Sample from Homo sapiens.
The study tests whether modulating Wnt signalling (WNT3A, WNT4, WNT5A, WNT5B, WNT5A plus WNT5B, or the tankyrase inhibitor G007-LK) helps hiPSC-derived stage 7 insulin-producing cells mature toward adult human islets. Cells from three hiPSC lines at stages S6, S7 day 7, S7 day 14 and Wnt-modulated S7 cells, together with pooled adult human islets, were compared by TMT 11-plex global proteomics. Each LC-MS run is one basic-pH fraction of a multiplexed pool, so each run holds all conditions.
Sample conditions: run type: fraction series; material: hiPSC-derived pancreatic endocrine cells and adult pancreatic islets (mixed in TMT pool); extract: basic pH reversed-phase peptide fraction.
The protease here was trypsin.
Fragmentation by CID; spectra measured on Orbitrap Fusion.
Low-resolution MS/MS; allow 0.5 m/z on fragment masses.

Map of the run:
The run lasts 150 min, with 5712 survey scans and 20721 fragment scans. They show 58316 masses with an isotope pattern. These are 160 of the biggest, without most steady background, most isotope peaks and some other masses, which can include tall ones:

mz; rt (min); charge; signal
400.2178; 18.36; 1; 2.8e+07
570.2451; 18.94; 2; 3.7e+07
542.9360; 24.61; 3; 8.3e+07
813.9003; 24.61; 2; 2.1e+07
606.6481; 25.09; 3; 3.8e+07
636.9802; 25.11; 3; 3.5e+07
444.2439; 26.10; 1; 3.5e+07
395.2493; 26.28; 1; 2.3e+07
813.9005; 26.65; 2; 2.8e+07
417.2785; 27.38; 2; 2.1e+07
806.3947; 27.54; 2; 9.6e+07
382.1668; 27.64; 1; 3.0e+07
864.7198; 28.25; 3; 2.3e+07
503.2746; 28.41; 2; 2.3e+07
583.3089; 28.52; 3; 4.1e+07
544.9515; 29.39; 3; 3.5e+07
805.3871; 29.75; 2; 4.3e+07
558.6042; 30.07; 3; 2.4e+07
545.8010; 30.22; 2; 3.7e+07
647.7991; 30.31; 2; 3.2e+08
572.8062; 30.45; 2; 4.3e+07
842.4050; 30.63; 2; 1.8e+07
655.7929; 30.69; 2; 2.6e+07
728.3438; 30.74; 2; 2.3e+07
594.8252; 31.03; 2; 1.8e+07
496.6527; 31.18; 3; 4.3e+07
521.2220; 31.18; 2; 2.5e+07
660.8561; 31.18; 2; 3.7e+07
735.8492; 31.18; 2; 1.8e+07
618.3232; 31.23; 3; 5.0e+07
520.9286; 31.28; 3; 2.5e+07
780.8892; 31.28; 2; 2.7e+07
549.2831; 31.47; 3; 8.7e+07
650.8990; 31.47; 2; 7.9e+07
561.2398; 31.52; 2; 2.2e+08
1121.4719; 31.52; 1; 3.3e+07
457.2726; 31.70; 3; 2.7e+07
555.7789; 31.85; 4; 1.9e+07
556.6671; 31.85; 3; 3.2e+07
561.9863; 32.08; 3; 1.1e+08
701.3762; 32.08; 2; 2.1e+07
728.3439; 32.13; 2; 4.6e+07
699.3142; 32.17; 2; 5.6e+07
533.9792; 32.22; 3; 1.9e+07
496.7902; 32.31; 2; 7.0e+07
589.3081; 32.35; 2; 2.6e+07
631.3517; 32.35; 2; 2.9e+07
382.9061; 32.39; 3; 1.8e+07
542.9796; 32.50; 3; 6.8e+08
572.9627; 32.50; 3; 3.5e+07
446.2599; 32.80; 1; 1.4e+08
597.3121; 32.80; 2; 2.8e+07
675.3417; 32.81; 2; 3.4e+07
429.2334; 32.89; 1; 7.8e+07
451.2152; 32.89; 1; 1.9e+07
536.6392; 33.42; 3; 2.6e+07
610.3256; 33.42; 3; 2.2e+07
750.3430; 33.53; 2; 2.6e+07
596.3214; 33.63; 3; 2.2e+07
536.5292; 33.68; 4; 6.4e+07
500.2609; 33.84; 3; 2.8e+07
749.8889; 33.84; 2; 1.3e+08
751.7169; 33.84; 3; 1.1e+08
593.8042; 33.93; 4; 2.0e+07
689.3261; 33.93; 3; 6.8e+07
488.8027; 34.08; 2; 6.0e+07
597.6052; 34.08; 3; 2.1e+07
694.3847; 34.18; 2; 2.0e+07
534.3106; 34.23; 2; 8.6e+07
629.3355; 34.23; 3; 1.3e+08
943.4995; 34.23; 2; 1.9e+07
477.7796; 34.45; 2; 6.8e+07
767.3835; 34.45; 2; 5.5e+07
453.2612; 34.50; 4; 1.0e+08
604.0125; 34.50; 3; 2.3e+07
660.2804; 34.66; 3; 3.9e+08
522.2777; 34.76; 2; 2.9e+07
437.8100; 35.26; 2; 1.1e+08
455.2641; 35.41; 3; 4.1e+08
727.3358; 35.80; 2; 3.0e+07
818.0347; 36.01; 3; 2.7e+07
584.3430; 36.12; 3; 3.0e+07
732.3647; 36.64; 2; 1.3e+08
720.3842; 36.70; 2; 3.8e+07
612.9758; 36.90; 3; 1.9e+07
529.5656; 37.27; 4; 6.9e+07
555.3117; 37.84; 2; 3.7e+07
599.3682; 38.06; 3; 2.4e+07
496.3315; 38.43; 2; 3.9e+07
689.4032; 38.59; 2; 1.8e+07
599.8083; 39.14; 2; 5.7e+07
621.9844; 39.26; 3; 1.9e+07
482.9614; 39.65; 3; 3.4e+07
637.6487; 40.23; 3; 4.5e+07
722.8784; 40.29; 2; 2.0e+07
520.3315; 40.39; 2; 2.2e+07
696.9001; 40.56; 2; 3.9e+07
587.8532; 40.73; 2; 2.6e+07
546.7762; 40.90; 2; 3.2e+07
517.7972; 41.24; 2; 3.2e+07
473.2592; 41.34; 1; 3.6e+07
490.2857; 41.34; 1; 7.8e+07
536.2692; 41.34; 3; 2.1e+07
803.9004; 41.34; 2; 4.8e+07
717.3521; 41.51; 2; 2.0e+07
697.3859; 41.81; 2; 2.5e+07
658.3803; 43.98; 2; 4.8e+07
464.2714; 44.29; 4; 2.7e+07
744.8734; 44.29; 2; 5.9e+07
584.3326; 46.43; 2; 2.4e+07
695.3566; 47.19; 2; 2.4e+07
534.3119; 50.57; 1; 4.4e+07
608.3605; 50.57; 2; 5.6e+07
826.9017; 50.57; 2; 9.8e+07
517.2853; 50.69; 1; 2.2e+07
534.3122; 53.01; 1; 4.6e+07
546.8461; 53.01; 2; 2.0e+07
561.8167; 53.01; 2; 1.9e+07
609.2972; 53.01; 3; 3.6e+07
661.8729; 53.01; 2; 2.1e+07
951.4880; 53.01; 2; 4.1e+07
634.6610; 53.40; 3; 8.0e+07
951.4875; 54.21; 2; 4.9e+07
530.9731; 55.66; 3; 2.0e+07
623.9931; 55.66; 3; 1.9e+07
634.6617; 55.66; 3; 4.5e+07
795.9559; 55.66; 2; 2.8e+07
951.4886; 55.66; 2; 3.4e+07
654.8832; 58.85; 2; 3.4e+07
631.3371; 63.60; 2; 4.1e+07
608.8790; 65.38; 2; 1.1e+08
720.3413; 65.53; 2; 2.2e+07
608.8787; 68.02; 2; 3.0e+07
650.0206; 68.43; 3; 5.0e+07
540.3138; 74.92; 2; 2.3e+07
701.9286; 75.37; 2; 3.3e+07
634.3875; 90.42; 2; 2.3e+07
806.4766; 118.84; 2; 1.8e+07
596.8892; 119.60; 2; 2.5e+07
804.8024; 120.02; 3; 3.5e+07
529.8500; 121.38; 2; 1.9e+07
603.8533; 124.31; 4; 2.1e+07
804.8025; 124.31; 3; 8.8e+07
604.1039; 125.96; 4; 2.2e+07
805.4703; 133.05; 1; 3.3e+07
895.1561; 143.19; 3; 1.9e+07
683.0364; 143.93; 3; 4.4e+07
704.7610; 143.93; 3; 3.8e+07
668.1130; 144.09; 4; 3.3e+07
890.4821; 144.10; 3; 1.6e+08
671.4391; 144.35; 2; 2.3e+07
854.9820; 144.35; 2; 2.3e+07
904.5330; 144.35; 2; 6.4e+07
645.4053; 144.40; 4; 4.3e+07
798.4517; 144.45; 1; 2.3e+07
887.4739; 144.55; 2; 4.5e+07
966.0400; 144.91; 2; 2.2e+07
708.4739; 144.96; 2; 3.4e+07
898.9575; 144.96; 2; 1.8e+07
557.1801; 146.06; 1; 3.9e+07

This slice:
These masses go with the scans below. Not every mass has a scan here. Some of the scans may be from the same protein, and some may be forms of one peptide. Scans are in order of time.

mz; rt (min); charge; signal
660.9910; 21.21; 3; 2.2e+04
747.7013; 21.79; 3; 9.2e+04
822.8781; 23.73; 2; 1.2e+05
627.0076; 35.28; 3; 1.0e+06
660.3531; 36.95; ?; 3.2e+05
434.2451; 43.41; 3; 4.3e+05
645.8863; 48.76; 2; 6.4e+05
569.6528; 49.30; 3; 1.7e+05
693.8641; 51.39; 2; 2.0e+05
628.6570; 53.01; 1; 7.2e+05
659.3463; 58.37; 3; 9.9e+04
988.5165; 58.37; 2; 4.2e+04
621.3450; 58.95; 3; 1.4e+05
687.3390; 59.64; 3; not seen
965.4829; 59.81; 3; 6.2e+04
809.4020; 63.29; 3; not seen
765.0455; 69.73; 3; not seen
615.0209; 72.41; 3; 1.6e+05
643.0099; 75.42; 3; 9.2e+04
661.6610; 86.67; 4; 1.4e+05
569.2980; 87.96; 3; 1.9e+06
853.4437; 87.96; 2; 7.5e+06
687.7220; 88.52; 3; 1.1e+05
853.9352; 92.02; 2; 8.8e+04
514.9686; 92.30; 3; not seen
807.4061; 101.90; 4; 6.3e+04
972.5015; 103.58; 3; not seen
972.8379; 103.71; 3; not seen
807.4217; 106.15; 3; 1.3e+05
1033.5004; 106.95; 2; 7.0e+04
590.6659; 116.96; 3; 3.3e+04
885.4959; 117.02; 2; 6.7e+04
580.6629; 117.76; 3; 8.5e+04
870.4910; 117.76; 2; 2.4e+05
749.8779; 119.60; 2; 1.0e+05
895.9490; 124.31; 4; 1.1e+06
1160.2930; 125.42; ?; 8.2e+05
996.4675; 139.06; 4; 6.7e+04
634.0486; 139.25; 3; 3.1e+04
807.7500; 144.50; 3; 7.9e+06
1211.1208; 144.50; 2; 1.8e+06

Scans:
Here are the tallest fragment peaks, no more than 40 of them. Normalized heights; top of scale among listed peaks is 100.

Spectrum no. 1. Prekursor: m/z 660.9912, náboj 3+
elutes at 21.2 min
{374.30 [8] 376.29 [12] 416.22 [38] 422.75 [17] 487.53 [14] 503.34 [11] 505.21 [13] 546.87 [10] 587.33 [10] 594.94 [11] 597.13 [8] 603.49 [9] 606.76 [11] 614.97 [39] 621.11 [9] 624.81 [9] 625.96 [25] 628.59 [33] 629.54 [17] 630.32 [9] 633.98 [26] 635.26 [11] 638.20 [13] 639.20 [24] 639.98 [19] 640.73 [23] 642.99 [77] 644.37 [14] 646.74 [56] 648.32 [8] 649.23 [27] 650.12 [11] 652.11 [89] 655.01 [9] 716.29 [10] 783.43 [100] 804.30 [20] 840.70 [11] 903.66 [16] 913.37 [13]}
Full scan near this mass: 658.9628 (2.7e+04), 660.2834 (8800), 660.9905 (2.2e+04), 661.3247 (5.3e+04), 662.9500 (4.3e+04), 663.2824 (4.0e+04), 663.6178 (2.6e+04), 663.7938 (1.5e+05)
Annotation: [(374.30, "y3"), (503.34, "y4"), (487.53, "y8²⁺"), (783.43, "y14²⁺"), (416.22, "b2"), (716.29, "b6"), (804.30, "b13²⁺"), (422.75, "y10³⁺ or y7²⁺"), (655.01, "precursor-H2O³⁺")]
Rank 1: (+229.16)-ADGAATYEENRAEAQR
Estimated confidence: 99%

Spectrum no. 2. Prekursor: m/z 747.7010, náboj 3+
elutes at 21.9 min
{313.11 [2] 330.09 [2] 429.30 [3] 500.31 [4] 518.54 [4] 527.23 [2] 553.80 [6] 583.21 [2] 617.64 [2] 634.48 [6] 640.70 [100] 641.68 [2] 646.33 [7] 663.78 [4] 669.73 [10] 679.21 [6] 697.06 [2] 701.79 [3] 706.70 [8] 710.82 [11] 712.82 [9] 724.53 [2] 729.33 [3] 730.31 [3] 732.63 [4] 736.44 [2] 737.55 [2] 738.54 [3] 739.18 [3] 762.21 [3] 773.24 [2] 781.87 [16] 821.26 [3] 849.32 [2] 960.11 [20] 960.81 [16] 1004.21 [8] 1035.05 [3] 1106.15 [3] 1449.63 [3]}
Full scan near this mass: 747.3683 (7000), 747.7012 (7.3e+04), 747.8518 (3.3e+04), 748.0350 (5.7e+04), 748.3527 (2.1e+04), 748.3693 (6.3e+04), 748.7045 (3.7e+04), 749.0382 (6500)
Annotation: [(679.21, "y4"), (821.26, "y6"), (762.21, "b5"), (849.32, "b6"), (553.80, "b9²⁺"), (617.64, "b10²⁺"), (646.33, "b11²⁺"), (710.82, "b12²⁺"), (781.87, "b14²⁺"), (960.11, "b15²⁺"), (640.70, "b15³⁺"), (701.79, "b12-H2O²⁺")]
Rank 1: (+229.16)-SSTEQSGEAQGEAAK(+229.16)SES
Estimated confidence: 90%

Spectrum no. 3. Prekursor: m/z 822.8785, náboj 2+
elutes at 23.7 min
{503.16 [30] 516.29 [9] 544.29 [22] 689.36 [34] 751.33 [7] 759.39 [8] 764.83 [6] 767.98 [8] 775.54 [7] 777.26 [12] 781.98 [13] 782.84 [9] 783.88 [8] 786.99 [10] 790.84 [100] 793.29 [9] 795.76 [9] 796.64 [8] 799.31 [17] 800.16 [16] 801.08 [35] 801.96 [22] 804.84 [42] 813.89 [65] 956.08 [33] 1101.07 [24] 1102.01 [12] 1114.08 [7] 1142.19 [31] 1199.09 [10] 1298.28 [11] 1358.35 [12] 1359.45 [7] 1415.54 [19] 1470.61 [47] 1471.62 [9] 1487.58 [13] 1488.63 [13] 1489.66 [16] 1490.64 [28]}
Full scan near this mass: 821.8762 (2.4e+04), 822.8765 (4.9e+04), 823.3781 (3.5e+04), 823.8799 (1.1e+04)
Annotation: [(503.16, "y5"), (689.36, "y7"), (1101.07, "y11"), (1358.35, "y13"), (544.29, "b3"), (956.08, "b7"), (1142.19, "b9"), (1199.09, "b10"), (1298.28, "b11"), (1470.61, "b13"), (799.31, "a6"), (813.89, "precursor-H2O²⁺"), (1102.01, "y11 13C"), (1359.45, "y13 13C"), (1471.62, "b13 13C")]
Rank 1: (+229.16)-GPC(+57.02)PGEEGEGVGDR
Estimated confidence: 99%

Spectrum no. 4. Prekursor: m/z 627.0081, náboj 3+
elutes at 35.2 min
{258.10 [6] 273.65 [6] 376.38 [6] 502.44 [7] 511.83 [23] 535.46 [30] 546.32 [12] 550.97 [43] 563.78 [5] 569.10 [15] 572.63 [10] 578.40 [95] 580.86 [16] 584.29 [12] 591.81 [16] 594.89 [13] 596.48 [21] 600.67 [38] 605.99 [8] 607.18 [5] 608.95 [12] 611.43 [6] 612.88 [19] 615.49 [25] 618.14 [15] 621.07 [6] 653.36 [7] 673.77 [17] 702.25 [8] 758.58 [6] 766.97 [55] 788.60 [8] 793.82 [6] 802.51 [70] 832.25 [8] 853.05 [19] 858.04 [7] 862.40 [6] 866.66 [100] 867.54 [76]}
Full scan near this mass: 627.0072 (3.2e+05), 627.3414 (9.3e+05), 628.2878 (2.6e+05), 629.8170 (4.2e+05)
Annotation: [(550.97, "b5²⁺"), (600.67, "b6²⁺"), (673.77, "b7²⁺"), (702.25, "b8²⁺"), (766.97, "b9²⁺"), (511.83, "b9³⁺"), (802.51, "b10²⁺"), (535.46, "b10³⁺"), (866.66, "b11²⁺"), (578.40, "b11³⁺"), (258.10, "y2-H2O"), (858.04, "b11-H2O²⁺"), (591.81, "b6-NH3²⁺ or b6-H2O²⁺"), (621.07, "precursor-H2O³⁺")]
Rank 1: (+229.16)-RK(+229.16)QNDVFGEAEQ
Estimated confidence: 99%

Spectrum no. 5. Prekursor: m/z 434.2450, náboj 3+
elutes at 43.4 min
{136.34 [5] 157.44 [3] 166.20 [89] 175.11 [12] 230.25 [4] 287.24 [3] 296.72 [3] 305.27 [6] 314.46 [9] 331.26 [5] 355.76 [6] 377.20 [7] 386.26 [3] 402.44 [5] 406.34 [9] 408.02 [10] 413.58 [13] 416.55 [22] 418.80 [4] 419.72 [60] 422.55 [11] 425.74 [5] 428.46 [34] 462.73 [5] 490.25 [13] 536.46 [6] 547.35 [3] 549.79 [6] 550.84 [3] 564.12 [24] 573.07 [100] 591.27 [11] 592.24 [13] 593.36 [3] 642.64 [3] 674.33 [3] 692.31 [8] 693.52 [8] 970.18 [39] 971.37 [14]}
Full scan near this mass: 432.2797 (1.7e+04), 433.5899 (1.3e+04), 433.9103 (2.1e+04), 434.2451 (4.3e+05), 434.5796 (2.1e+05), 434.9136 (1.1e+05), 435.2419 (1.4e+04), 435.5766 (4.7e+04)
Annotation: [(175.11, "y1"), (331.26, "y2"), (166.20, "y2²⁺"), (305.27, "y4²⁺"), (355.76, "y5²⁺"), (406.34, "y6²⁺"), (462.73, "y7²⁺"), (377.20, "b1"), (490.25, "b2"), (591.27, "b3"), (692.31, "b4"), (564.12, "b7²⁺"), (592.24, "y4-NH3"), (674.33, "b4-H2O"), (419.72, "b5-H2O²⁺"), (593.36, "y4-NH3 13C")]
Rank 1: (+229.16)-FLTTYDRR
Estimated confidence: 99%

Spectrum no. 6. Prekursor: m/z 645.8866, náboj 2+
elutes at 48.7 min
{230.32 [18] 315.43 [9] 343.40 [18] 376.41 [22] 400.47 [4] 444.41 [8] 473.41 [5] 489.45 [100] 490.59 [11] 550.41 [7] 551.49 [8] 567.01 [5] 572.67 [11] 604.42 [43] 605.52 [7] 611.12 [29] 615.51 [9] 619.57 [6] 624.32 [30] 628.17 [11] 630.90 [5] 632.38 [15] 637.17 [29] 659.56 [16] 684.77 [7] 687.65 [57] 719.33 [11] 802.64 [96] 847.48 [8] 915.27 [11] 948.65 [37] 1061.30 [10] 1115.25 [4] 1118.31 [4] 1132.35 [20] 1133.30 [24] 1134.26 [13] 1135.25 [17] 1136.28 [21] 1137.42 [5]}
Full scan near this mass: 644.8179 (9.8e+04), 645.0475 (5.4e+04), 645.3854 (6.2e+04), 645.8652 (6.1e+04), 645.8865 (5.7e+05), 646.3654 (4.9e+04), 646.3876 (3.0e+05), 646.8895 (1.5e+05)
Annotation: [(376.41, "y1"), (489.45, "y2"), (604.42, "y3"), (719.33, "y4"), (847.48, "y5"), (948.65, "y6"), (343.40, "b1"), (444.41, "b2"), (572.67, "b3"), (687.65, "b4"), (802.64, "b5"), (315.43, "a1"), (659.56, "a4"), (637.17, "precursor-H2O²⁺"), (490.59, "y2 13C"), (605.52, "y3 13C")]
Rank 1: (+229.16)-LTQDDIK(+229.16)
Estimated confidence: 99%

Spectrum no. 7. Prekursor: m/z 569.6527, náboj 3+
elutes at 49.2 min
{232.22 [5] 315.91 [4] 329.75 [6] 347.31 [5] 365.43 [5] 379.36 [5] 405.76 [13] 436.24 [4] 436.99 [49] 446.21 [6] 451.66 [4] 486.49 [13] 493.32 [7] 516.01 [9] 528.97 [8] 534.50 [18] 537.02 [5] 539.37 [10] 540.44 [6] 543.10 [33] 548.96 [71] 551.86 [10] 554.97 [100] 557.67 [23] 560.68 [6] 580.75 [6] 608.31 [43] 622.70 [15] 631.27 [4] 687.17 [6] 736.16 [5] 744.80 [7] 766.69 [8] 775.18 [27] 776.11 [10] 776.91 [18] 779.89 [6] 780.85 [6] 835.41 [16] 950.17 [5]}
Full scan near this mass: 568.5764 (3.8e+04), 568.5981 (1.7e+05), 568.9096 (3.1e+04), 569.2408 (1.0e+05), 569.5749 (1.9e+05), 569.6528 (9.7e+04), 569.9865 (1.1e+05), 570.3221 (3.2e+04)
Annotation: [(232.22, "y3²⁺"), (736.16, "y5"), (835.41, "y6"), (560.68, "y9²⁺"), (329.75, "b2²⁺"), (379.36, "b3²⁺"), (436.99, "b4²⁺"), (486.49, "b5²⁺"), (543.10, "b6²⁺"), (622.70, "b7²⁺"), (687.17, "b8²⁺"), (446.21, "y3-NH3"), (551.86, "y9-H2O²⁺")]
Rank 1: (+229.16)-K(+229.16)AVDVLC(+57.02)QC(+57.02)R
Estimated confidence: 99%

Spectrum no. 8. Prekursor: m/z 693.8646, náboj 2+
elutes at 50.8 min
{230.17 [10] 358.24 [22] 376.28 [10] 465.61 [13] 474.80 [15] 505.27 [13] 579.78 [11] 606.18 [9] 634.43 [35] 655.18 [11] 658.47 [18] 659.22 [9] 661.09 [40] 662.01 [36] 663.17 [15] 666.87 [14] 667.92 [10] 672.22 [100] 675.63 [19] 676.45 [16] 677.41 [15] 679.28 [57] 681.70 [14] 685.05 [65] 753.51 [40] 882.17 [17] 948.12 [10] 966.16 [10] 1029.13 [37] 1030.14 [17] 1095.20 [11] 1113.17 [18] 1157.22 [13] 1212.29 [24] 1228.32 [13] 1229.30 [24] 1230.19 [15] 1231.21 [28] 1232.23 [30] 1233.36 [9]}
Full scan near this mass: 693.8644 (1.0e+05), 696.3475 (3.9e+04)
Annotation: [(753.51, "y7"), (882.17, "y8"), (1029.13, "y9"), (358.24, "b1"), (505.27, "b2"), (966.16, "b7"), (1113.17, "b8"), (1212.29, "b9"), (948.12, "b7-H2O"), (1095.20, "b8-H2O"), (606.18, "a3"), (685.05, "precursor-H2O²⁺"), (1030.14, "y9 13C")]
Rank 1: (+229.16)-QFEGSTSFVR
Estimated confidence: 99%

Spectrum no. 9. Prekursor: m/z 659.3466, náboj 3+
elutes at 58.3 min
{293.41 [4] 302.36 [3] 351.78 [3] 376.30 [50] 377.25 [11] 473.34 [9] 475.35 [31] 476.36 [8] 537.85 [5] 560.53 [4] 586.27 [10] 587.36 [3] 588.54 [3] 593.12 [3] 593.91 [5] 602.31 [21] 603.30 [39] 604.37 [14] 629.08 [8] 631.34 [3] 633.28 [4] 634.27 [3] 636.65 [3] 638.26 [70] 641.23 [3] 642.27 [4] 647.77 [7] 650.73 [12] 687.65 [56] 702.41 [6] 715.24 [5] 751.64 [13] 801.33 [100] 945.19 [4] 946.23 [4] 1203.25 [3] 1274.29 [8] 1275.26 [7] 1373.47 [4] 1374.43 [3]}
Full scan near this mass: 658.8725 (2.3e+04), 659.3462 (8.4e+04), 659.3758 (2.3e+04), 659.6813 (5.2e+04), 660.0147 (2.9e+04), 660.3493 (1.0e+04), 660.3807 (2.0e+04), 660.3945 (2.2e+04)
Annotation: [(376.30, "y1"), (475.35, "y2"), (603.30, "y3"), (302.36, "y3²⁺"), (702.41, "y4"), (351.78, "y4²⁺"), (631.34, "y9²⁺"), (586.27, "b3"), (715.24, "b4"), (945.19, "b6"), (473.34, "b6²⁺"), (537.85, "b7²⁺"), (1203.25, "b8"), (602.31, "b8²⁺"), (1274.29, "b9"), (638.26, "b9²⁺"), (1373.47, "b10"), (687.65, "b10²⁺"), (751.64, "b11²⁺"), (801.33, "b12²⁺"), (593.12, "b8-H2O²⁺"), (377.25, "y1 13C"), (476.36, "y2 13C"), (587.36, "b3 13C"), (604.37, "y3 13C"), (1275.26, "b9 13C"), (1374.43, "b10 13C")]
Rank 1: (+229.16)-DIQEN(+0.98)DEEAVQVK(+229.16)
Estimated confidence: 90%

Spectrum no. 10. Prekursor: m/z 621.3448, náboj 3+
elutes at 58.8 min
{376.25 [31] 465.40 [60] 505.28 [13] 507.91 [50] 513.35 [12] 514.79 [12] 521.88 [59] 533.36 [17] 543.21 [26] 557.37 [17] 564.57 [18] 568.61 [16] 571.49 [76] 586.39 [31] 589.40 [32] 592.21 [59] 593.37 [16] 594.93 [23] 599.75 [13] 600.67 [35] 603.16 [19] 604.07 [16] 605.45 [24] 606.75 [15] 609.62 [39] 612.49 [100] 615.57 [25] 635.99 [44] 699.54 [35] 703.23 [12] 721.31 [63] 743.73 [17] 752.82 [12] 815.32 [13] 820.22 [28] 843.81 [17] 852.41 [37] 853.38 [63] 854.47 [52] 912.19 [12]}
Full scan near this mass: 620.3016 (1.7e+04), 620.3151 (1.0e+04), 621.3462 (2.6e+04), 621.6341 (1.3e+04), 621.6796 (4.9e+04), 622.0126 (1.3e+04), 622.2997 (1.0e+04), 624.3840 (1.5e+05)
Annotation: [(376.25, "y1"), (505.28, "y2"), (592.21, "y3"), (721.31, "y4"), (820.22, "y5"), (815.32, "b4"), (465.40, "b5²⁺"), (521.88, "b6²⁺"), (571.49, "b7²⁺"), (635.99, "b8²⁺"), (743.73, "b10²⁺"), (703.23, "y4-H2O"), (615.57, "precursor-H2O³⁺"), (593.37, "y3 13C")]
Rank 1: (+229.16)-NREWNIVESEK(+229.16)
Estimated confidence: 99%

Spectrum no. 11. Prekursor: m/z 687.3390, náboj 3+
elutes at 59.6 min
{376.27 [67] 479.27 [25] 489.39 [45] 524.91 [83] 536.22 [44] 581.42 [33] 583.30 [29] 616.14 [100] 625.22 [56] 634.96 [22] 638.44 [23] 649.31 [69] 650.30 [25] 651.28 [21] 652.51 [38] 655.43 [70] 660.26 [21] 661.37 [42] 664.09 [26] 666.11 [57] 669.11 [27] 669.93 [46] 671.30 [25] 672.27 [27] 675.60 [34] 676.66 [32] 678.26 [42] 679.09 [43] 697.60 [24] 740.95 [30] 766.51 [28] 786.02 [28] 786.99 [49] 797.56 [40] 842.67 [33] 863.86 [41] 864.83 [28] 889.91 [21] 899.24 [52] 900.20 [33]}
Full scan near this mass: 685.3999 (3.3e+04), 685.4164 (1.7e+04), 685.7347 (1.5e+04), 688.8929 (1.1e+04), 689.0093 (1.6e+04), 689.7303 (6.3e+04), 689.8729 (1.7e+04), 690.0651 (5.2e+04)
Annotation: [(376.27, "y1"), (489.39, "y2"), (649.31, "y3"), (899.24, "y5"), (524.91, "b6²⁺"), (581.42, "b7²⁺"), (625.22, "b8²⁺"), (634.96, "y8-H2O²⁺"), (650.30, "y3 13C"), (900.20, "y5 13C")]
Rank 1: (+229.16)-HYEDNC(+57.02)ISYC(+57.02)IK(+229.16)
Estimated confidence: 95%

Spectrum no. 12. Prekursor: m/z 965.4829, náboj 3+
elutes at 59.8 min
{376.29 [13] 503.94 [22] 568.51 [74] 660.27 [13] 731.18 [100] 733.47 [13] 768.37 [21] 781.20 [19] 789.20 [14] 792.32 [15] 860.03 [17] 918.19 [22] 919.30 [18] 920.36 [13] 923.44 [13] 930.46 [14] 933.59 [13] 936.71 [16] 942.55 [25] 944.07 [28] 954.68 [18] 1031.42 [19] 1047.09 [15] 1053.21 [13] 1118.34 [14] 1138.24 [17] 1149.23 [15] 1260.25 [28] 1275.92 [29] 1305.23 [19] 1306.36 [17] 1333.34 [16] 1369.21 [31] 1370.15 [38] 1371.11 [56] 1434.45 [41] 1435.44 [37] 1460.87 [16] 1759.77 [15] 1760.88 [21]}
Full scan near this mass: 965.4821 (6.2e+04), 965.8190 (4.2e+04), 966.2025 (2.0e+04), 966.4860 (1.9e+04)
Annotation: [(376.29, "y1"), (733.47, "y2"), (503.94, "y5²⁺"), (568.51, "y6²⁺"), (1460.87, "y9"), (731.18, "y9²⁺"), (860.03, "y11²⁺"), (1053.21, "y14²⁺"), (1275.92, "y18²⁺"), (660.27, "b4"), (789.20, "b5"), (918.19, "b6"), (1047.09, "b7"), (1305.23, "b9"), (1434.45, "b10"), (1759.77, "b13"), (1260.25, "b18²⁺"), (1306.36, "b9 13C"), (1435.44, "b10 13C")]
Rank 1: (+229.16)-DGEEEEEEEEPLDESSVK(+229.16)K(+229.16)
Estimated confidence: 99%

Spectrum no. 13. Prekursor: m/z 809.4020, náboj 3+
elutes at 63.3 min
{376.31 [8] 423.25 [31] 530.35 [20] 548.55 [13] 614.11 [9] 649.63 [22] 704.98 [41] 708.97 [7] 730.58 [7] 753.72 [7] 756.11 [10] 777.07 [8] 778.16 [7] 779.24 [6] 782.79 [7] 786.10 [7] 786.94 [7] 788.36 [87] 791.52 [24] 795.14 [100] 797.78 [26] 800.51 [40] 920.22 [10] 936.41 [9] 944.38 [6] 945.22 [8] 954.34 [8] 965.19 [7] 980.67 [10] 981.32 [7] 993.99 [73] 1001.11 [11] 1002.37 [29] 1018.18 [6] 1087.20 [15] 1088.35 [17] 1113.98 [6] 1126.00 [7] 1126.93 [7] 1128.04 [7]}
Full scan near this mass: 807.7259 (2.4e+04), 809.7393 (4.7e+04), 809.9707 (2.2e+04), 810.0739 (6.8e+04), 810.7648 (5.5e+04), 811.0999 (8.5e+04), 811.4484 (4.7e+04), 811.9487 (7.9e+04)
Annotation: [(376.31, "y1"), (530.35, "b3"), (548.55, "b8²⁺"), (614.11, "b9²⁺"), (649.63, "b10²⁺"), (788.36, "y6-NH3")]
Rank 1: (+229.16)-RSGMYTVAMAYC(+57.02)GSGNNK(+229.16) with an M+1 precursor
Estimated confidence: 25%
Alternatives: something unlisted, probability 75%

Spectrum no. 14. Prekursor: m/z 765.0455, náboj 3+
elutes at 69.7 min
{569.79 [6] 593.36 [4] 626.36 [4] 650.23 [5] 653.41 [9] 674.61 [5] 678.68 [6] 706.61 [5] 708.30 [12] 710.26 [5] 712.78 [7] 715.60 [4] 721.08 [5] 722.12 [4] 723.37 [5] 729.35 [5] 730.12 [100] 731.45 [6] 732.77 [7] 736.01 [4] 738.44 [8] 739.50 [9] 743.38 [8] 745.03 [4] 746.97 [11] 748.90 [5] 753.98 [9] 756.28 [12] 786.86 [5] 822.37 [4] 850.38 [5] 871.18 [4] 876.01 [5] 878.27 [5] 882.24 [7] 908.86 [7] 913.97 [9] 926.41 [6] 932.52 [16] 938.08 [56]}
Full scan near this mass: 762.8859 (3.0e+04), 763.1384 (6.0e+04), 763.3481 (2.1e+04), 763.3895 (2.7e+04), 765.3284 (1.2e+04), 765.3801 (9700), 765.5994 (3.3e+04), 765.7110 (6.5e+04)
Annotation: [(882.24, "y5"), (708.30, "y9²⁺"), (710.26, "b4")]
Rank 1: (+229.16)-THLEPAPYIC(+57.02)C(+57.02)EC(+57.02)GK(+229.16)
Estimated confidence: 90%

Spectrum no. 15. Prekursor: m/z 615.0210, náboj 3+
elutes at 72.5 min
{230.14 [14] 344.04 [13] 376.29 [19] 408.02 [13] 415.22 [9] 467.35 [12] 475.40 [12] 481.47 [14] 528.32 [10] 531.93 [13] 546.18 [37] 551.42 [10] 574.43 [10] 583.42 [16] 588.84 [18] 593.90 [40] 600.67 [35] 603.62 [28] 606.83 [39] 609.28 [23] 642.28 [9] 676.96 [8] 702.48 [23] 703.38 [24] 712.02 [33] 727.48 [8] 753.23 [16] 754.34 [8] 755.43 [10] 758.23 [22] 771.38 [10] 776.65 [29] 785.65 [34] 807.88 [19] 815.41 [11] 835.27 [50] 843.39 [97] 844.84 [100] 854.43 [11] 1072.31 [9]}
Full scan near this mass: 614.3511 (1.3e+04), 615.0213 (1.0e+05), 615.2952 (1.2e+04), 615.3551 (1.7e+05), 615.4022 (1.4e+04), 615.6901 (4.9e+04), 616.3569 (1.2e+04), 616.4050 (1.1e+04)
Annotation: [(753.23, "y7"), (758.23, "y11²⁺"), (344.04, "b2²⁺"), (408.02, "b3²⁺"), (481.47, "b4²⁺"), (546.18, "b5²⁺"), (574.43, "b6²⁺"), (712.02, "b9²⁺"), (785.65, "b10²⁺"), (835.27, "b11²⁺"), (776.65, "b10-H2O²⁺"), (754.34, "y7 13C")]
Rank 1: (+229.16)-VK(+229.16)QFEGSTSFVR
Estimated confidence: 99%

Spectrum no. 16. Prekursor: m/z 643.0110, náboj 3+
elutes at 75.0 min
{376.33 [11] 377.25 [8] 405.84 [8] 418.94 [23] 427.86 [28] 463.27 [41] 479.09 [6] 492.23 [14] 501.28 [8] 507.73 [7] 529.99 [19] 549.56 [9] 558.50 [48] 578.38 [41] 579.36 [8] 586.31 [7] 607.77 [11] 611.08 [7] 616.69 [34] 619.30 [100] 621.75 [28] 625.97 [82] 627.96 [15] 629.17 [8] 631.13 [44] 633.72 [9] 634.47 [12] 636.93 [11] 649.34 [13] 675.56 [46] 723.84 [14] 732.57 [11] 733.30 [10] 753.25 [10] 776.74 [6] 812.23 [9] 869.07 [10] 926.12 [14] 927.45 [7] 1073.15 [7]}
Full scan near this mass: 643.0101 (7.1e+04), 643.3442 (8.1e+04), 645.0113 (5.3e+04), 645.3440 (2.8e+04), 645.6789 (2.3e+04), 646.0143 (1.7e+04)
Annotation: [(376.33, "y1"), (463.27, "y2"), (578.38, "y3"), (649.34, "y4"), (753.25, "b5"), (427.86, "b6²⁺"), (501.28, "b7²⁺"), (529.99, "b8²⁺"), (558.50, "b9²⁺"), (675.56, "b11²⁺"), (733.30, "b12²⁺"), (776.74, "b13²⁺"), (492.23, "b7-H2O²⁺"), (723.84, "b12-H2O²⁺"), (812.23, "y5 or y13-H2O²⁺"), (636.93, "precursor-H2O³⁺"), (579.36, "y3 13C")]
Rank 1: (+229.16)-GVVMHTFGGYAN(+0.98)SK(+229.16)
Estimated confidence: 99%

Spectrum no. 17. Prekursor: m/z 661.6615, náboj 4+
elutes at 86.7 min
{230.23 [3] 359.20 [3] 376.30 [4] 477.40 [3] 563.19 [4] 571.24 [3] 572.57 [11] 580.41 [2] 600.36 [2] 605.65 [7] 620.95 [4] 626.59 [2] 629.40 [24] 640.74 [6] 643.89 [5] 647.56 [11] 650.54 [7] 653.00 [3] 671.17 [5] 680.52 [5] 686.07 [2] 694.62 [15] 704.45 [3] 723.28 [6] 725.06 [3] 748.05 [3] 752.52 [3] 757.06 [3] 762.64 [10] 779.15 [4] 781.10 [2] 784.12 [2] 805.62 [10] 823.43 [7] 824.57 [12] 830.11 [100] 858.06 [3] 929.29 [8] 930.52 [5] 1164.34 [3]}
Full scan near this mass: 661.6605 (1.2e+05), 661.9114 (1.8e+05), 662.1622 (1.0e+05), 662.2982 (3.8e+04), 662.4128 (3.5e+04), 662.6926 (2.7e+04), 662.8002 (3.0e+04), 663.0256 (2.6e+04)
Annotation: [(376.30, "y1"), (477.40, "y2"), (704.45, "y4"), (929.29, "y6"), (643.89, "y7²⁺"), (694.62, "y8²⁺"), (762.64, "y14³⁺"), (600.36, "b3"), (671.17, "b4"), (571.24, "b6²⁺"), (858.06, "b9²⁺"), (572.57, "b9³⁺"), (647.56, "b11³⁺")]
Rank 1: (+229.16)-EIQALK(+229.16)DTK(+229.16)PQVQTK(+229.16)
Estimated confidence: 99%

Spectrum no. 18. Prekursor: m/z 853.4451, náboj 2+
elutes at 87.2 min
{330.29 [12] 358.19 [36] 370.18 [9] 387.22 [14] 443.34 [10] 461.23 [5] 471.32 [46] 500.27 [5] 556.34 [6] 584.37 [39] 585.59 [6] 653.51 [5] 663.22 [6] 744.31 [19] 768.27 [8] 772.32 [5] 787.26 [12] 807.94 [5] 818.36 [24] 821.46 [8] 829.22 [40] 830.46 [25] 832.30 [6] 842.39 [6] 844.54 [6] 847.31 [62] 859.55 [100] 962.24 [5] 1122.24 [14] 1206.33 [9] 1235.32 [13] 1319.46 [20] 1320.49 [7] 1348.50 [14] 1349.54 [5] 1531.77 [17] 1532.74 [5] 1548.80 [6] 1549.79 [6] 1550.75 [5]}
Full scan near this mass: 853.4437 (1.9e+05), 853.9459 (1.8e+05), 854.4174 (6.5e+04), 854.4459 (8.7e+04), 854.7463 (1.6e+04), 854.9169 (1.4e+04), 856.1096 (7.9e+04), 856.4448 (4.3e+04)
Annotation: [(387.22, "y3"), (500.27, "y4"), (663.22, "y5"), (847.31, "y7"), (962.24, "y8"), (1122.24, "y9"), (1235.32, "y10"), (1348.50, "y11"), (358.19, "b1"), (471.32, "b2"), (584.37, "b3"), (744.31, "b4"), (859.55, "b5"), (1206.33, "b8"), (1319.46, "b9"), (1531.77, "b11"), (370.18, "y3-NH3"), (842.39, "b5-NH3"), (330.29, "a1"), (443.34, "a2"), (556.34, "a3"), (844.54, "precursor-H2O²⁺"), (1320.49, "b9 13C"), (1349.54, "y11 13C"), (1532.74, "b11 13C")]
Rank 1: (+229.16)-QLIC(+57.02)DPSYIPDR
Estimated confidence: 99%

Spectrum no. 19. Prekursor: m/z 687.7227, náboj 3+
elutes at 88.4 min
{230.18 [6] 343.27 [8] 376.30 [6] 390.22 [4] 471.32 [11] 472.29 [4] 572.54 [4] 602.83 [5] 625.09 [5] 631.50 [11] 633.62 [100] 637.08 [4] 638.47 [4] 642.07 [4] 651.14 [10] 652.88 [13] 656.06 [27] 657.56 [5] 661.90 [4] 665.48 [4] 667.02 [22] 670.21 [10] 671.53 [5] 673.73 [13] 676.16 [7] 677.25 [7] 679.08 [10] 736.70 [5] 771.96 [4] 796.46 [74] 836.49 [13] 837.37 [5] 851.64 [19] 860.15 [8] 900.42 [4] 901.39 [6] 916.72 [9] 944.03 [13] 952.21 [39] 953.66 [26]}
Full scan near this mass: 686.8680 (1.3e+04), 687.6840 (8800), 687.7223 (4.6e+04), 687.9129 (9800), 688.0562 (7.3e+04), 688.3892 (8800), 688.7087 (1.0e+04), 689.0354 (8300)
Annotation: [(390.22, "y3"), (633.62, "y9²⁺"), (860.15, "y13²⁺"), (343.27, "b1"), (471.32, "b2"), (796.46, "b5"), (651.14, "b7²⁺"), (736.70, "b9²⁺"), (771.96, "b10²⁺"), (836.49, "b11²⁺"), (900.42, "b12²⁺"), (944.03, "b13²⁺"), (642.07, "b7-H2O²⁺"), (472.29, "b2 13C")]
Rank 1: (+229.16)-LQPLDFK(+229.16)GNAEQSR
Estimated confidence: 99%

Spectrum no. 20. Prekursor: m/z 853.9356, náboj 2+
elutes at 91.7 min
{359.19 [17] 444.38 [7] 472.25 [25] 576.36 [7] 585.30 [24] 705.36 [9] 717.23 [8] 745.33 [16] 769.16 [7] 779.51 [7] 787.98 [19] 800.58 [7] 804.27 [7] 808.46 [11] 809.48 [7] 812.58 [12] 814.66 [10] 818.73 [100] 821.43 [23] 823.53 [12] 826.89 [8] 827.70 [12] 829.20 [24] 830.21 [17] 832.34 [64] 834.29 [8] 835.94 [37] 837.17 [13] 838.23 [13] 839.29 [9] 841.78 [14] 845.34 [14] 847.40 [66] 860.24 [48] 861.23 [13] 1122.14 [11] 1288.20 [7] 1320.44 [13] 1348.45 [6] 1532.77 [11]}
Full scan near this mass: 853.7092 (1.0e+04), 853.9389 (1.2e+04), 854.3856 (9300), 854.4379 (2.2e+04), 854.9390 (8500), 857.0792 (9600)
Annotation: [(847.40, "y7"), (1348.45, "y11"), (359.19, "b1"), (472.25, "b2"), (585.30, "b3"), (745.33, "b4"), (860.24, "b5"), (1532.77, "b11"), (444.38, "a2"), (717.23, "a4"), (832.34, "a5"), (861.23, "b5 13C")]
Rank 1: (+229.16)-Q(+0.98)LIC(+57.02)DPSYIPDR
Estimated confidence: 99%

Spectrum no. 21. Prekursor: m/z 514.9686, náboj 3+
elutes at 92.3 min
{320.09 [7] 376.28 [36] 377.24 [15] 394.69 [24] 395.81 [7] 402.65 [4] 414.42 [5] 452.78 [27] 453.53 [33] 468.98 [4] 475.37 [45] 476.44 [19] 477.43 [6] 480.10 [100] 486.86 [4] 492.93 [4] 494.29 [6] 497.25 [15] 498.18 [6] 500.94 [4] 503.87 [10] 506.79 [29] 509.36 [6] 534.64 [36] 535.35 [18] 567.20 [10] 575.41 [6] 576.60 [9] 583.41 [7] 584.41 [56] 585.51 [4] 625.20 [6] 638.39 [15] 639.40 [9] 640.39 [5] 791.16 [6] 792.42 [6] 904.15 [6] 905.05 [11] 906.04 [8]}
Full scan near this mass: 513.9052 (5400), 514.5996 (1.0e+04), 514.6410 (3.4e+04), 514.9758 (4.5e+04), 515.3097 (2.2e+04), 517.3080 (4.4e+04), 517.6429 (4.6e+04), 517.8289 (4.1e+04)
Annotation: [(376.28, "y1"), (475.37, "y2"), (638.39, "y3"), (792.42, "b5"), (453.53, "b6²⁺"), (534.64, "b7²⁺"), (584.41, "b8²⁺"), (476.44, "y2 13C")]
Rank 1: (+229.16)-YQGVN(+0.98)LYVK(+229.16)
Estimated confidence: 70%
Alternatives: (+229.16)-YQ(+0.98)GVNLYVK(+229.16), probability 15%; something unlisted, probability 15%

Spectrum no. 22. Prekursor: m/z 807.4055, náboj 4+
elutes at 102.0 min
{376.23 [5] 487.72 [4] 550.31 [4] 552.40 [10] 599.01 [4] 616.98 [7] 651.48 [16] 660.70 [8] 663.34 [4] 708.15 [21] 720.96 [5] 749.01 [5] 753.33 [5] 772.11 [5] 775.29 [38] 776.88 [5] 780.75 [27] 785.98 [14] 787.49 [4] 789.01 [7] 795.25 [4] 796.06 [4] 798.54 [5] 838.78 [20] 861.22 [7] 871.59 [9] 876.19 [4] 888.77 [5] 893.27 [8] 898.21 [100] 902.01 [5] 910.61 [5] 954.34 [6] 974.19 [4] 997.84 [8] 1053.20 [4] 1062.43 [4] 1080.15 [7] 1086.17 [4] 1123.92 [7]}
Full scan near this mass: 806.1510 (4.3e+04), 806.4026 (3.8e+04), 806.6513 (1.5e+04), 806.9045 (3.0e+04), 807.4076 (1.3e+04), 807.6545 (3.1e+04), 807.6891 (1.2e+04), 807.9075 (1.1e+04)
Annotation: [(720.96, "y12²⁺"), (898.21, "y15²⁺"), (1062.43, "y18²⁺"), (552.40, "b8²⁺"), (1086.17, "b18²⁺"), (997.84, "y17²⁺ or b16-H2O²⁺")]
Rank 1: (+229.16)-NTSSLELEESLPEQPETGRQEEELPR
Estimated confidence: 90%

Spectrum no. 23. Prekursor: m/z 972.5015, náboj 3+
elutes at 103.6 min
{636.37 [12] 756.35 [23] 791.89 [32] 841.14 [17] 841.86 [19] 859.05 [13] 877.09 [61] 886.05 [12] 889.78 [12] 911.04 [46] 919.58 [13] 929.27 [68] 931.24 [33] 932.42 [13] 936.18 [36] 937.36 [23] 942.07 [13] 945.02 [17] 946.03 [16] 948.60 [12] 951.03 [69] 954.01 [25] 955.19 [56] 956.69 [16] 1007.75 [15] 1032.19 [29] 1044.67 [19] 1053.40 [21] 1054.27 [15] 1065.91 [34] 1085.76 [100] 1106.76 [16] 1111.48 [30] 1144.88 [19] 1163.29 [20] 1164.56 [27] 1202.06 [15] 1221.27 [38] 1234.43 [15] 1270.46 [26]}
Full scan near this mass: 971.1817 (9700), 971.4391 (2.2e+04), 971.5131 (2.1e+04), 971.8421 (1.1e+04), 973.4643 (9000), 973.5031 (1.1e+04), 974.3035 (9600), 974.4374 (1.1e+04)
Annotation: [(636.37, "b3"), (791.89, "b11²⁺"), (877.09, "b13²⁺"), (1164.56, "b18²⁺"), (1221.27, "b19²⁺"), (756.35, "b10²⁺ or b4-NH3")]
Rank 1: (+229.16)-YQDHLHQC(+57.02)AEAVAFDQNALVK(+229.16)
Estimated confidence: 99%

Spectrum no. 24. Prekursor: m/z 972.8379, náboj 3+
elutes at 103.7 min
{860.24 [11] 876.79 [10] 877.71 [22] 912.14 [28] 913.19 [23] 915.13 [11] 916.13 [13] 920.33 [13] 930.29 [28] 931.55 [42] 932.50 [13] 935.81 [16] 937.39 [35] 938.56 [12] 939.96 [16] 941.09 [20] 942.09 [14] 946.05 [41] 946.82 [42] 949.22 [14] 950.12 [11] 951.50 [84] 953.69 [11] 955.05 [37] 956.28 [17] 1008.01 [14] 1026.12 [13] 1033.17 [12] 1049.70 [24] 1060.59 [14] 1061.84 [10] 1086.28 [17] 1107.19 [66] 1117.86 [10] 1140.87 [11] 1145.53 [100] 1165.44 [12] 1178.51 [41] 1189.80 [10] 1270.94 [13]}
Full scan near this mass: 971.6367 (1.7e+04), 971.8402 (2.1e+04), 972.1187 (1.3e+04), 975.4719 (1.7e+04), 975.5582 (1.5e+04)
Annotation: [(946.82, "y15²⁺"), (1140.87, "y18²⁺"), (1008.01, "b15²⁺"), (1270.94, "b20²⁺")]
Rank 1: (+229.16)-YQDHLHQC(+57.02)AEAVAFDQNALVK(+229.16) with an M+1 precursor
Estimated confidence: 30%
Alternatives: (+229.16)-SSQGSSSSTQSAPSETASASK(+229.16)EK(+229.16), probability 20%; something unlisted, probability 50%

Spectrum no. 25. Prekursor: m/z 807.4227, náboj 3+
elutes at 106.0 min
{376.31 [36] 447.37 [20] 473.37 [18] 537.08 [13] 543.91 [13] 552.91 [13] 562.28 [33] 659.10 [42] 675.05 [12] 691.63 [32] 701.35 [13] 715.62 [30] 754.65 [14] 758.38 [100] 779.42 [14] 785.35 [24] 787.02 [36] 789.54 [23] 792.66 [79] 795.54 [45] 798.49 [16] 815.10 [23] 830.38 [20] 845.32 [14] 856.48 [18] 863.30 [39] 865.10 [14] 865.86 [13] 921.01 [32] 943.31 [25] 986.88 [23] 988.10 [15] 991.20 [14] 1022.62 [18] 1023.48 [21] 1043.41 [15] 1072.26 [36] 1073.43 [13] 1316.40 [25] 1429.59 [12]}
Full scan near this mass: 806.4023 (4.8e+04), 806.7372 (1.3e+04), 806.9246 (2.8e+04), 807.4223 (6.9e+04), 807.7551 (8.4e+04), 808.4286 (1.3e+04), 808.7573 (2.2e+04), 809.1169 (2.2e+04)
Annotation: [(376.31, "y1"), (447.37, "y2"), (562.28, "y3"), (691.63, "y4"), (792.66, "y5"), (863.30, "y6"), (552.91, "y8²⁺"), (675.05, "y10²⁺"), (795.54, "y12²⁺"), (701.35, "b4"), (830.38, "b5"), (943.31, "b6"), (1316.40, "b9"), (659.10, "b9²⁺"), (1429.59, "b10"), (715.62, "b10²⁺"), (779.42, "b11²⁺"), (815.10, "b12²⁺"), (1023.48, "b16²⁺"), (845.32, "y6-H2O"), (543.91, "y8-H2O²⁺"), (787.02, "y12-H2O²⁺"), (856.48, "b13-H2O²⁺"), (921.01, "b14-H2O²⁺")]
Rank 1: (+229.16)-TQLEELEDELQATEDAK(+229.16)
Estimated confidence: 99%

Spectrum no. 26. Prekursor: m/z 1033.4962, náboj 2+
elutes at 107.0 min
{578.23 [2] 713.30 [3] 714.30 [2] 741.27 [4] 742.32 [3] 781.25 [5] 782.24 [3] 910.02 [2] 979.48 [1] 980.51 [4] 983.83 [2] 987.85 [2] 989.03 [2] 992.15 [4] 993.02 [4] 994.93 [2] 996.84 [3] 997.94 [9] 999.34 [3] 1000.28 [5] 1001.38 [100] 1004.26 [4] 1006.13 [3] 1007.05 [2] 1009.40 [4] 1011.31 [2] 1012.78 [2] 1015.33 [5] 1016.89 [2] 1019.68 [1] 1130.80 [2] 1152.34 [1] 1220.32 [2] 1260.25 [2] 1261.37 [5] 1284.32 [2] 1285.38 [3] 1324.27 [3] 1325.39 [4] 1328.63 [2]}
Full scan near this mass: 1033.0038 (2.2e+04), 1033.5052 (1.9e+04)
Annotation: -
Rank 1: none found

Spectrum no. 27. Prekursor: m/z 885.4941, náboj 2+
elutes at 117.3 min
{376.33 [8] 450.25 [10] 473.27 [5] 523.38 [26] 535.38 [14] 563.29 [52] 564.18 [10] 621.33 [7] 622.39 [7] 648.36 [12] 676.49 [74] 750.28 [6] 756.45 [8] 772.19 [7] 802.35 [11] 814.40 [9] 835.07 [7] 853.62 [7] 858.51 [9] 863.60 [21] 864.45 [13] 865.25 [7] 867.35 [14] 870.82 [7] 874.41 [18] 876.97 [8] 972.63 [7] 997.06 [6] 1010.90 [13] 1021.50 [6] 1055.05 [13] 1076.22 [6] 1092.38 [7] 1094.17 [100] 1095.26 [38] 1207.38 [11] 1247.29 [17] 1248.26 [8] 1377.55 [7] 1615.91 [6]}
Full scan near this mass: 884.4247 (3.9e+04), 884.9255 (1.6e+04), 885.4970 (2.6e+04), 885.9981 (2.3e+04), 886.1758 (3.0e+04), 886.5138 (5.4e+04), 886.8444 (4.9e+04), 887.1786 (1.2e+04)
Annotation: [(376.33, "y1"), (523.38, "y2"), (1094.17, "y8"), (1207.38, "y9"), (450.25, "b2"), (563.29, "b3"), (676.49, "b4"), (621.33, "y3-NH3"), (756.45, "b5-NH3"), (535.38, "a3"), (648.36, "a4"), (564.18, "b3 13C"), (1095.26, "y8 13C")]
Rank 1: (+229.16)-YGLIPGTSNDFK(+229.16)
Estimated confidence: 99%

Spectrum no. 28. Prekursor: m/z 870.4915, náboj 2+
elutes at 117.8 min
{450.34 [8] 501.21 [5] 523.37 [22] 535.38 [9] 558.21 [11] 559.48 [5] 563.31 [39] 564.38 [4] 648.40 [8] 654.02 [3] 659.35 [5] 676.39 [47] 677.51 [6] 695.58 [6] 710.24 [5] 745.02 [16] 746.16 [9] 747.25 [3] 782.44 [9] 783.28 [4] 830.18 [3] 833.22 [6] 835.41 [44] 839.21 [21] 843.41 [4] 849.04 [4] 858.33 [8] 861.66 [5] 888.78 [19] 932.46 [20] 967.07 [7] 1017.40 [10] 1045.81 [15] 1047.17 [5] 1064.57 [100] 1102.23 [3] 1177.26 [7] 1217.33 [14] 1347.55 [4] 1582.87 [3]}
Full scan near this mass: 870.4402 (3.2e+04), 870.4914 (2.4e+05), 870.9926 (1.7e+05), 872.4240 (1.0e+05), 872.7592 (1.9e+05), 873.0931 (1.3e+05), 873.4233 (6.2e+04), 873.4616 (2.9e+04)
Annotation: [(523.37, "y2"), (839.21, "y5"), (1064.57, "y8"), (450.34, "b2"), (563.31, "b3"), (676.39, "b4"), (1217.33, "b10"), (659.35, "b4-NH3"), (535.38, "a3"), (648.40, "a4"), (861.66, "precursor-H2O²⁺"), (564.38, "b3 13C"), (677.51, "b4 13C")]
Rank 1: (+229.16)-YGLIPGASNDFK(+229.16)
Estimated confidence: 99%

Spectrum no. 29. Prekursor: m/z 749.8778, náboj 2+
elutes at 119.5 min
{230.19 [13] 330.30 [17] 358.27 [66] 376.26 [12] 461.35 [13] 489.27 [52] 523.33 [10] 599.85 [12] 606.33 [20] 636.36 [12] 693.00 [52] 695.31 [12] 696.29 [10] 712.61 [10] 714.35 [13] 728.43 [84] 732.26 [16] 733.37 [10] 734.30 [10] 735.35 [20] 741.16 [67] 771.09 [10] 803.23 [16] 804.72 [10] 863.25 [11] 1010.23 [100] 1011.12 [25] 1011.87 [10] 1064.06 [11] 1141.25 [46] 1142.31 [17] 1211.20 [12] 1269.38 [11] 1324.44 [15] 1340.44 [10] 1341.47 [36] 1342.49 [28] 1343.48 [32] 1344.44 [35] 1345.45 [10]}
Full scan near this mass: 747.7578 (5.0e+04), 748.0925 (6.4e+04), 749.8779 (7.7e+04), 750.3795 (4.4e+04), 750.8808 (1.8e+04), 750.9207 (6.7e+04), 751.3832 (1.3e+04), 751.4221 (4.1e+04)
Annotation: [(1010.23, "y8"), (1141.25, "y9"), (358.27, "b1"), (489.27, "b2"), (803.23, "b5"), (1211.20, "b8"), (1324.44, "b9"), (741.16, "precursor-H2O²⁺"), (1011.12, "y8 13C"), (1142.31, "y9 13C")]
Rank 1: (+229.16)-QMPGC(+57.02)FNFLR
Estimated confidence: 99%

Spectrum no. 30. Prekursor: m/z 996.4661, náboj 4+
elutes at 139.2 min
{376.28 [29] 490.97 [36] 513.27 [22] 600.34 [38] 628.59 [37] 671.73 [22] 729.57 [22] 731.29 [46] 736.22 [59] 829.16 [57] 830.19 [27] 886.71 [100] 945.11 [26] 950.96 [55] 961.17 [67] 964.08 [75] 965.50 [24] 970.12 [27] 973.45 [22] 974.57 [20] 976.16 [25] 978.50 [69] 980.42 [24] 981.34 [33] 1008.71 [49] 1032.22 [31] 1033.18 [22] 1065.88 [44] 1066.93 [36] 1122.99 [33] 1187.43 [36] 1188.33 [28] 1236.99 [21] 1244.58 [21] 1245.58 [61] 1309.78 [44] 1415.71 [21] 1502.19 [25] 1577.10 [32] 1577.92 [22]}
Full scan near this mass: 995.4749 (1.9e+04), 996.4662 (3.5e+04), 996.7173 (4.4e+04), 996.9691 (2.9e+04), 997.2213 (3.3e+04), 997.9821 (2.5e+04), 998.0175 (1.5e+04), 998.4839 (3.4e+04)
Annotation: [(376.28, "y1"), (513.27, "y2"), (600.34, "y3"), (731.29, "y4"), (945.11, "y6"), (1032.22, "y7"), (980.42, "b7"), (490.97, "b7²⁺"), (628.59, "b9²⁺"), (671.73, "b10²⁺"), (736.22, "b11²⁺"), (829.16, "b12²⁺"), (886.71, "b13²⁺"), (950.96, "b14²⁺"), (1008.71, "b15²⁺"), (1065.88, "b16²⁺"), (1122.99, "b17²⁺"), (1187.43, "b18²⁺"), (1309.78, "b20²⁺"), (1577.10, "b26²⁺"), (1033.18, "y7 13C")]
Rank 1: (+229.16)-VLLRPGDFQSQWDEDDNEDESSSASDVMSHK(+229.16) with an M+1 precursor
Estimated confidence: 80%
Alternatives: (+229.16)-VLLRPGDFQSQWDEDDN(+0.98)EDESSSASDVMSHK(+229.16), probability 5%; something unlisted, probability 15%

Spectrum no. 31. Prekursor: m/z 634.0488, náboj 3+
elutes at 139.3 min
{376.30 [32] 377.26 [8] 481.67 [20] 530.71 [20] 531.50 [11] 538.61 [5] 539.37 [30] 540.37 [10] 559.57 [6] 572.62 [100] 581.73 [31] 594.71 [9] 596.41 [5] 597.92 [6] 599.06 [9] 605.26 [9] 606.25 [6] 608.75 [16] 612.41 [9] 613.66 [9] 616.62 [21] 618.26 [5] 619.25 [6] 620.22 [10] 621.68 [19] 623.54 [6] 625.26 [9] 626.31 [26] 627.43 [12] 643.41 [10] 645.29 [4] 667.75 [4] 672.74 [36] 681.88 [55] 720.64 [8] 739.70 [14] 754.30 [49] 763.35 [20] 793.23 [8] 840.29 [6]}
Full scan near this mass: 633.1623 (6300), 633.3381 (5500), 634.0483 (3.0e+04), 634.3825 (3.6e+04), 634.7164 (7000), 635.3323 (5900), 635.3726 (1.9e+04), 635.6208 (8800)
Annotation: [(376.30, "y1"), (539.37, "y2"), (626.31, "y3"), (739.70, "y4"), (481.67, "b7²⁺"), (530.71, "b8²⁺"), (581.73, "b9²⁺"), (681.88, "b11²⁺"), (763.35, "b12²⁺"), (572.62, "b9-H2O²⁺"), (377.26, "y1 13C"), (540.37, "y2 13C"), (627.43, "y3 13C")]
Rank 1: (+229.16)-HIPGVVEVTLSYK(+229.16)
Estimated confidence: 98%

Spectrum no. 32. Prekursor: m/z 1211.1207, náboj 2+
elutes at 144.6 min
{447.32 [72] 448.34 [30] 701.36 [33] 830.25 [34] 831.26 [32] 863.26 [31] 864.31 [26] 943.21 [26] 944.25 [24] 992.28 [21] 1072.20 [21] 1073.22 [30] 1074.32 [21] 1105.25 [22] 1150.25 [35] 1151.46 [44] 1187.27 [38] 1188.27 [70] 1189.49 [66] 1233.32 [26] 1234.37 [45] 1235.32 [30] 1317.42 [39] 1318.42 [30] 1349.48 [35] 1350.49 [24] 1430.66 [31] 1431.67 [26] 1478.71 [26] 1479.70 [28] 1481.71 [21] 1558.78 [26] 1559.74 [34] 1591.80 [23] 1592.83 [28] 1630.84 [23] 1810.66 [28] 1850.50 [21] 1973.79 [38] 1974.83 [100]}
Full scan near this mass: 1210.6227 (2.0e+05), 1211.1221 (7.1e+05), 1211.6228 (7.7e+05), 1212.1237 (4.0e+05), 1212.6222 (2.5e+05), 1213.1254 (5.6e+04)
Compared with scan 25, the neutral mass is about 0.98 Da heavier. Recurring here: that scan's b4, b5, b6, y2 and y6.
Annotation: [(447.32, "y2"), (863.26, "y6"), (992.28, "y7"), (1105.25, "y8"), (1234.37, "y9"), (1349.48, "y10"), (1478.71, "y11"), (1591.80, "y12"), (701.36, "b4"), (830.25, "b5"), (943.21, "b6"), (1072.20, "b7"), (1187.27, "b8"), (1558.78, "b11"), (1974.83, "b15"), (448.34, "y2 13C"), (1235.32, "y9 13C"), (1350.49, "y10 13C"), (1479.70, "y11 13C"), (1592.83, "y12 13C")]
Rank 1: (+229.16)-TQLEELEDELQ(+0.98)ATEDAK(+229.16)
Estimated confidence: 90%

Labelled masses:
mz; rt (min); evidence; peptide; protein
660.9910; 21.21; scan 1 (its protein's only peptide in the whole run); (+229.16)-ADGAATYEENRAEAQR; SPHK2 (rests on one peptide)
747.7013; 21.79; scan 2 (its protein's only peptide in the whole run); (+229.16)-SSTEQSGEAQGEAAK(+229.16)SES; PKIA (rests on one peptide)
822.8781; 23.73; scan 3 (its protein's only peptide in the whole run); (+229.16)-GPC(+57.02)PGEEGEGVGDR; HIC2 (rests on one peptide)
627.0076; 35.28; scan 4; (+229.16)-RK(+229.16)QNDVFGEAEQ; GDI1
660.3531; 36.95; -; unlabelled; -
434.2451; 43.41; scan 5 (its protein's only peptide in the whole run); (+229.16)-FLTTYDRR; PIP4K2B (rests on one peptide)
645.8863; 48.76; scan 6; (+229.16)-LTQDDIK(+229.16); TRMT6
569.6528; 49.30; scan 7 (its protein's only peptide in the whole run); (+229.16)-K(+229.16)AVDVLC(+57.02)QC(+57.02)R; ARIH1 (rests on one peptide)
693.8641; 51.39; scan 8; (+229.16)-QFEGSTSFVR; STXBP6
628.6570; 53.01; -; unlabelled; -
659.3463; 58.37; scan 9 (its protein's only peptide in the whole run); (+229.16)-DIQEN(+0.98)DEEAVQVK(+229.16); PSMD11 (rests on one peptide)
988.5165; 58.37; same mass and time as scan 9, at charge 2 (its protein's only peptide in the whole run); (+229.16)-DIQEN(+0.98)DEEAVQVK(+229.16); PSMD11 (rests on one peptide)
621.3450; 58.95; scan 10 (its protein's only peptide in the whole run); (+229.16)-NREWNIVESEK(+229.16); RTF1 (rests on one peptide)
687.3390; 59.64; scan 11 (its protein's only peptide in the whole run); (+229.16)-HYEDNC(+57.02)ISYC(+57.02)IK(+229.16); TMEM135 (rests on one peptide)
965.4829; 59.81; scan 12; (+229.16)-DGEEEEEEEEPLDESSVK(+229.16)K(+229.16); CTNNBL1
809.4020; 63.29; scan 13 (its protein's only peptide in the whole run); (+229.16)-RSGMYTVAMAYC(+57.02)GSGNNK(+229.16) with an M+1 precursor (only a guess); PSMD1, if the peptide is right (rests on one peptide)
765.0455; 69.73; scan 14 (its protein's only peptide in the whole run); (+229.16)-THLEPAPYIC(+57.02)C(+57.02)EC(+57.02)GK(+229.16); ZNF691 (rests on one peptide)
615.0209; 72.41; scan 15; (+229.16)-VK(+229.16)QFEGSTSFVR; STXBP6
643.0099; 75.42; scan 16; (+229.16)-GVVMHTFGGYAN(+0.98)SK(+229.16); WDR82
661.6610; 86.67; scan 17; (+229.16)-EIQALK(+229.16)DTK(+229.16)PQVQTK(+229.16); PPL
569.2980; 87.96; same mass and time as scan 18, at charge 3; (+229.16)-QLIC(+57.02)DPSYIPDR; GDI1
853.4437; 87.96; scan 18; (+229.16)-QLIC(+57.02)DPSYIPDR; GDI1
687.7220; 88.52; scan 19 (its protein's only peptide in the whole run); (+229.16)-LQPLDFK(+229.16)GNAEQSR; SERPINC1 of Bos taurus, a contaminant (rests on one peptide)
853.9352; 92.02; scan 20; (+229.16)-Q(+0.98)LIC(+57.02)DPSYIPDR; GDI1
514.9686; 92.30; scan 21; (+229.16)-YQGVN(+0.98)LYVK(+229.16) (site uncertain); PABPC1 (or a close relative)
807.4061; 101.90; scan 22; (+229.16)-NTSSLELEESLPEQPETGRQEEELPR; RAB11FIP1
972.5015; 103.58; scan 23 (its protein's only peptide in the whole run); (+229.16)-YQDHLHQC(+57.02)AEAVAFDQNALVK(+229.16); BORCS5 (rests on one peptide)
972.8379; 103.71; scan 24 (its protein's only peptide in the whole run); (+229.16)-YQDHLHQC(+57.02)AEAVAFDQNALVK(+229.16) with an M+1 precursor (only a guess); BORCS5, if the peptide is right (rests on one peptide)
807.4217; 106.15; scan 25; (+229.16)-TQLEELEDELQATEDAK(+229.16); MYH9 (or a close relative)
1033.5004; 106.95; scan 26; unlabelled; -
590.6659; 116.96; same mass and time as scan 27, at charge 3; (+229.16)-YGLIPGTSNDFK(+229.16); ZBTB10
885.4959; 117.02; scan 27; (+229.16)-YGLIPGTSNDFK(+229.16); ZBTB10
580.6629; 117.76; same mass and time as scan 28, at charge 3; (+229.16)-YGLIPGASNDFK(+229.16); ZBTB10
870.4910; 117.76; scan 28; (+229.16)-YGLIPGASNDFK(+229.16); ZBTB10
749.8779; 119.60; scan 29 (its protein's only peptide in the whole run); (+229.16)-QMPGC(+57.02)FNFLR; CASP9 (rests on one peptide)
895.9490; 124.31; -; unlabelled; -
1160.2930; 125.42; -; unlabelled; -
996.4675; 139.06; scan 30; (+229.16)-VLLRPGDFQSQWDEDDNEDESSSASDVMSHK(+229.16) with an M+1 precursor (modification uncertain); RAB11FIP1
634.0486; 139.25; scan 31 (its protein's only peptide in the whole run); (+229.16)-HIPGVVEVTLSYK(+229.16); EBF3 (or a close relative) (rests on one peptide)
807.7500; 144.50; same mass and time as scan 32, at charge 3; (+229.16)-TQLEELEDELQ(+0.98)ATEDAK(+229.16); MYH9 (or a close relative)
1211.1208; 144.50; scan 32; (+229.16)-TQLEELEDELQ(+0.98)ATEDAK(+229.16); MYH9 (or a close relative)

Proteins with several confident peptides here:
- Scans 4, 18 and 20: 2 peptides of Rab GDP dissociation inhibitor alpha (GDI1, P31150). These scans cover residues 279-290 and 436-447 of its 447 residues.
- Scans 8 and 15: 2 peptides of Syntaxin-binding protein 6 (STXBP6, Q8NFX7). These scans cover residues 65-76 of its 210 residues.
- Scans 22 and 30: 2 peptides of Rab11 family-interacting protein 1 (RAB11FIP1, Q6WKZ4). These scans cover residues 246-276 and 683-708 of its 1283 residues.
- Scans 27 and 28: 2 peptides of Zinc finger and BTB domain-containing protein 10 (ZBTB10, Q96DT7). These scans cover residues 673-696 of its 871 residues.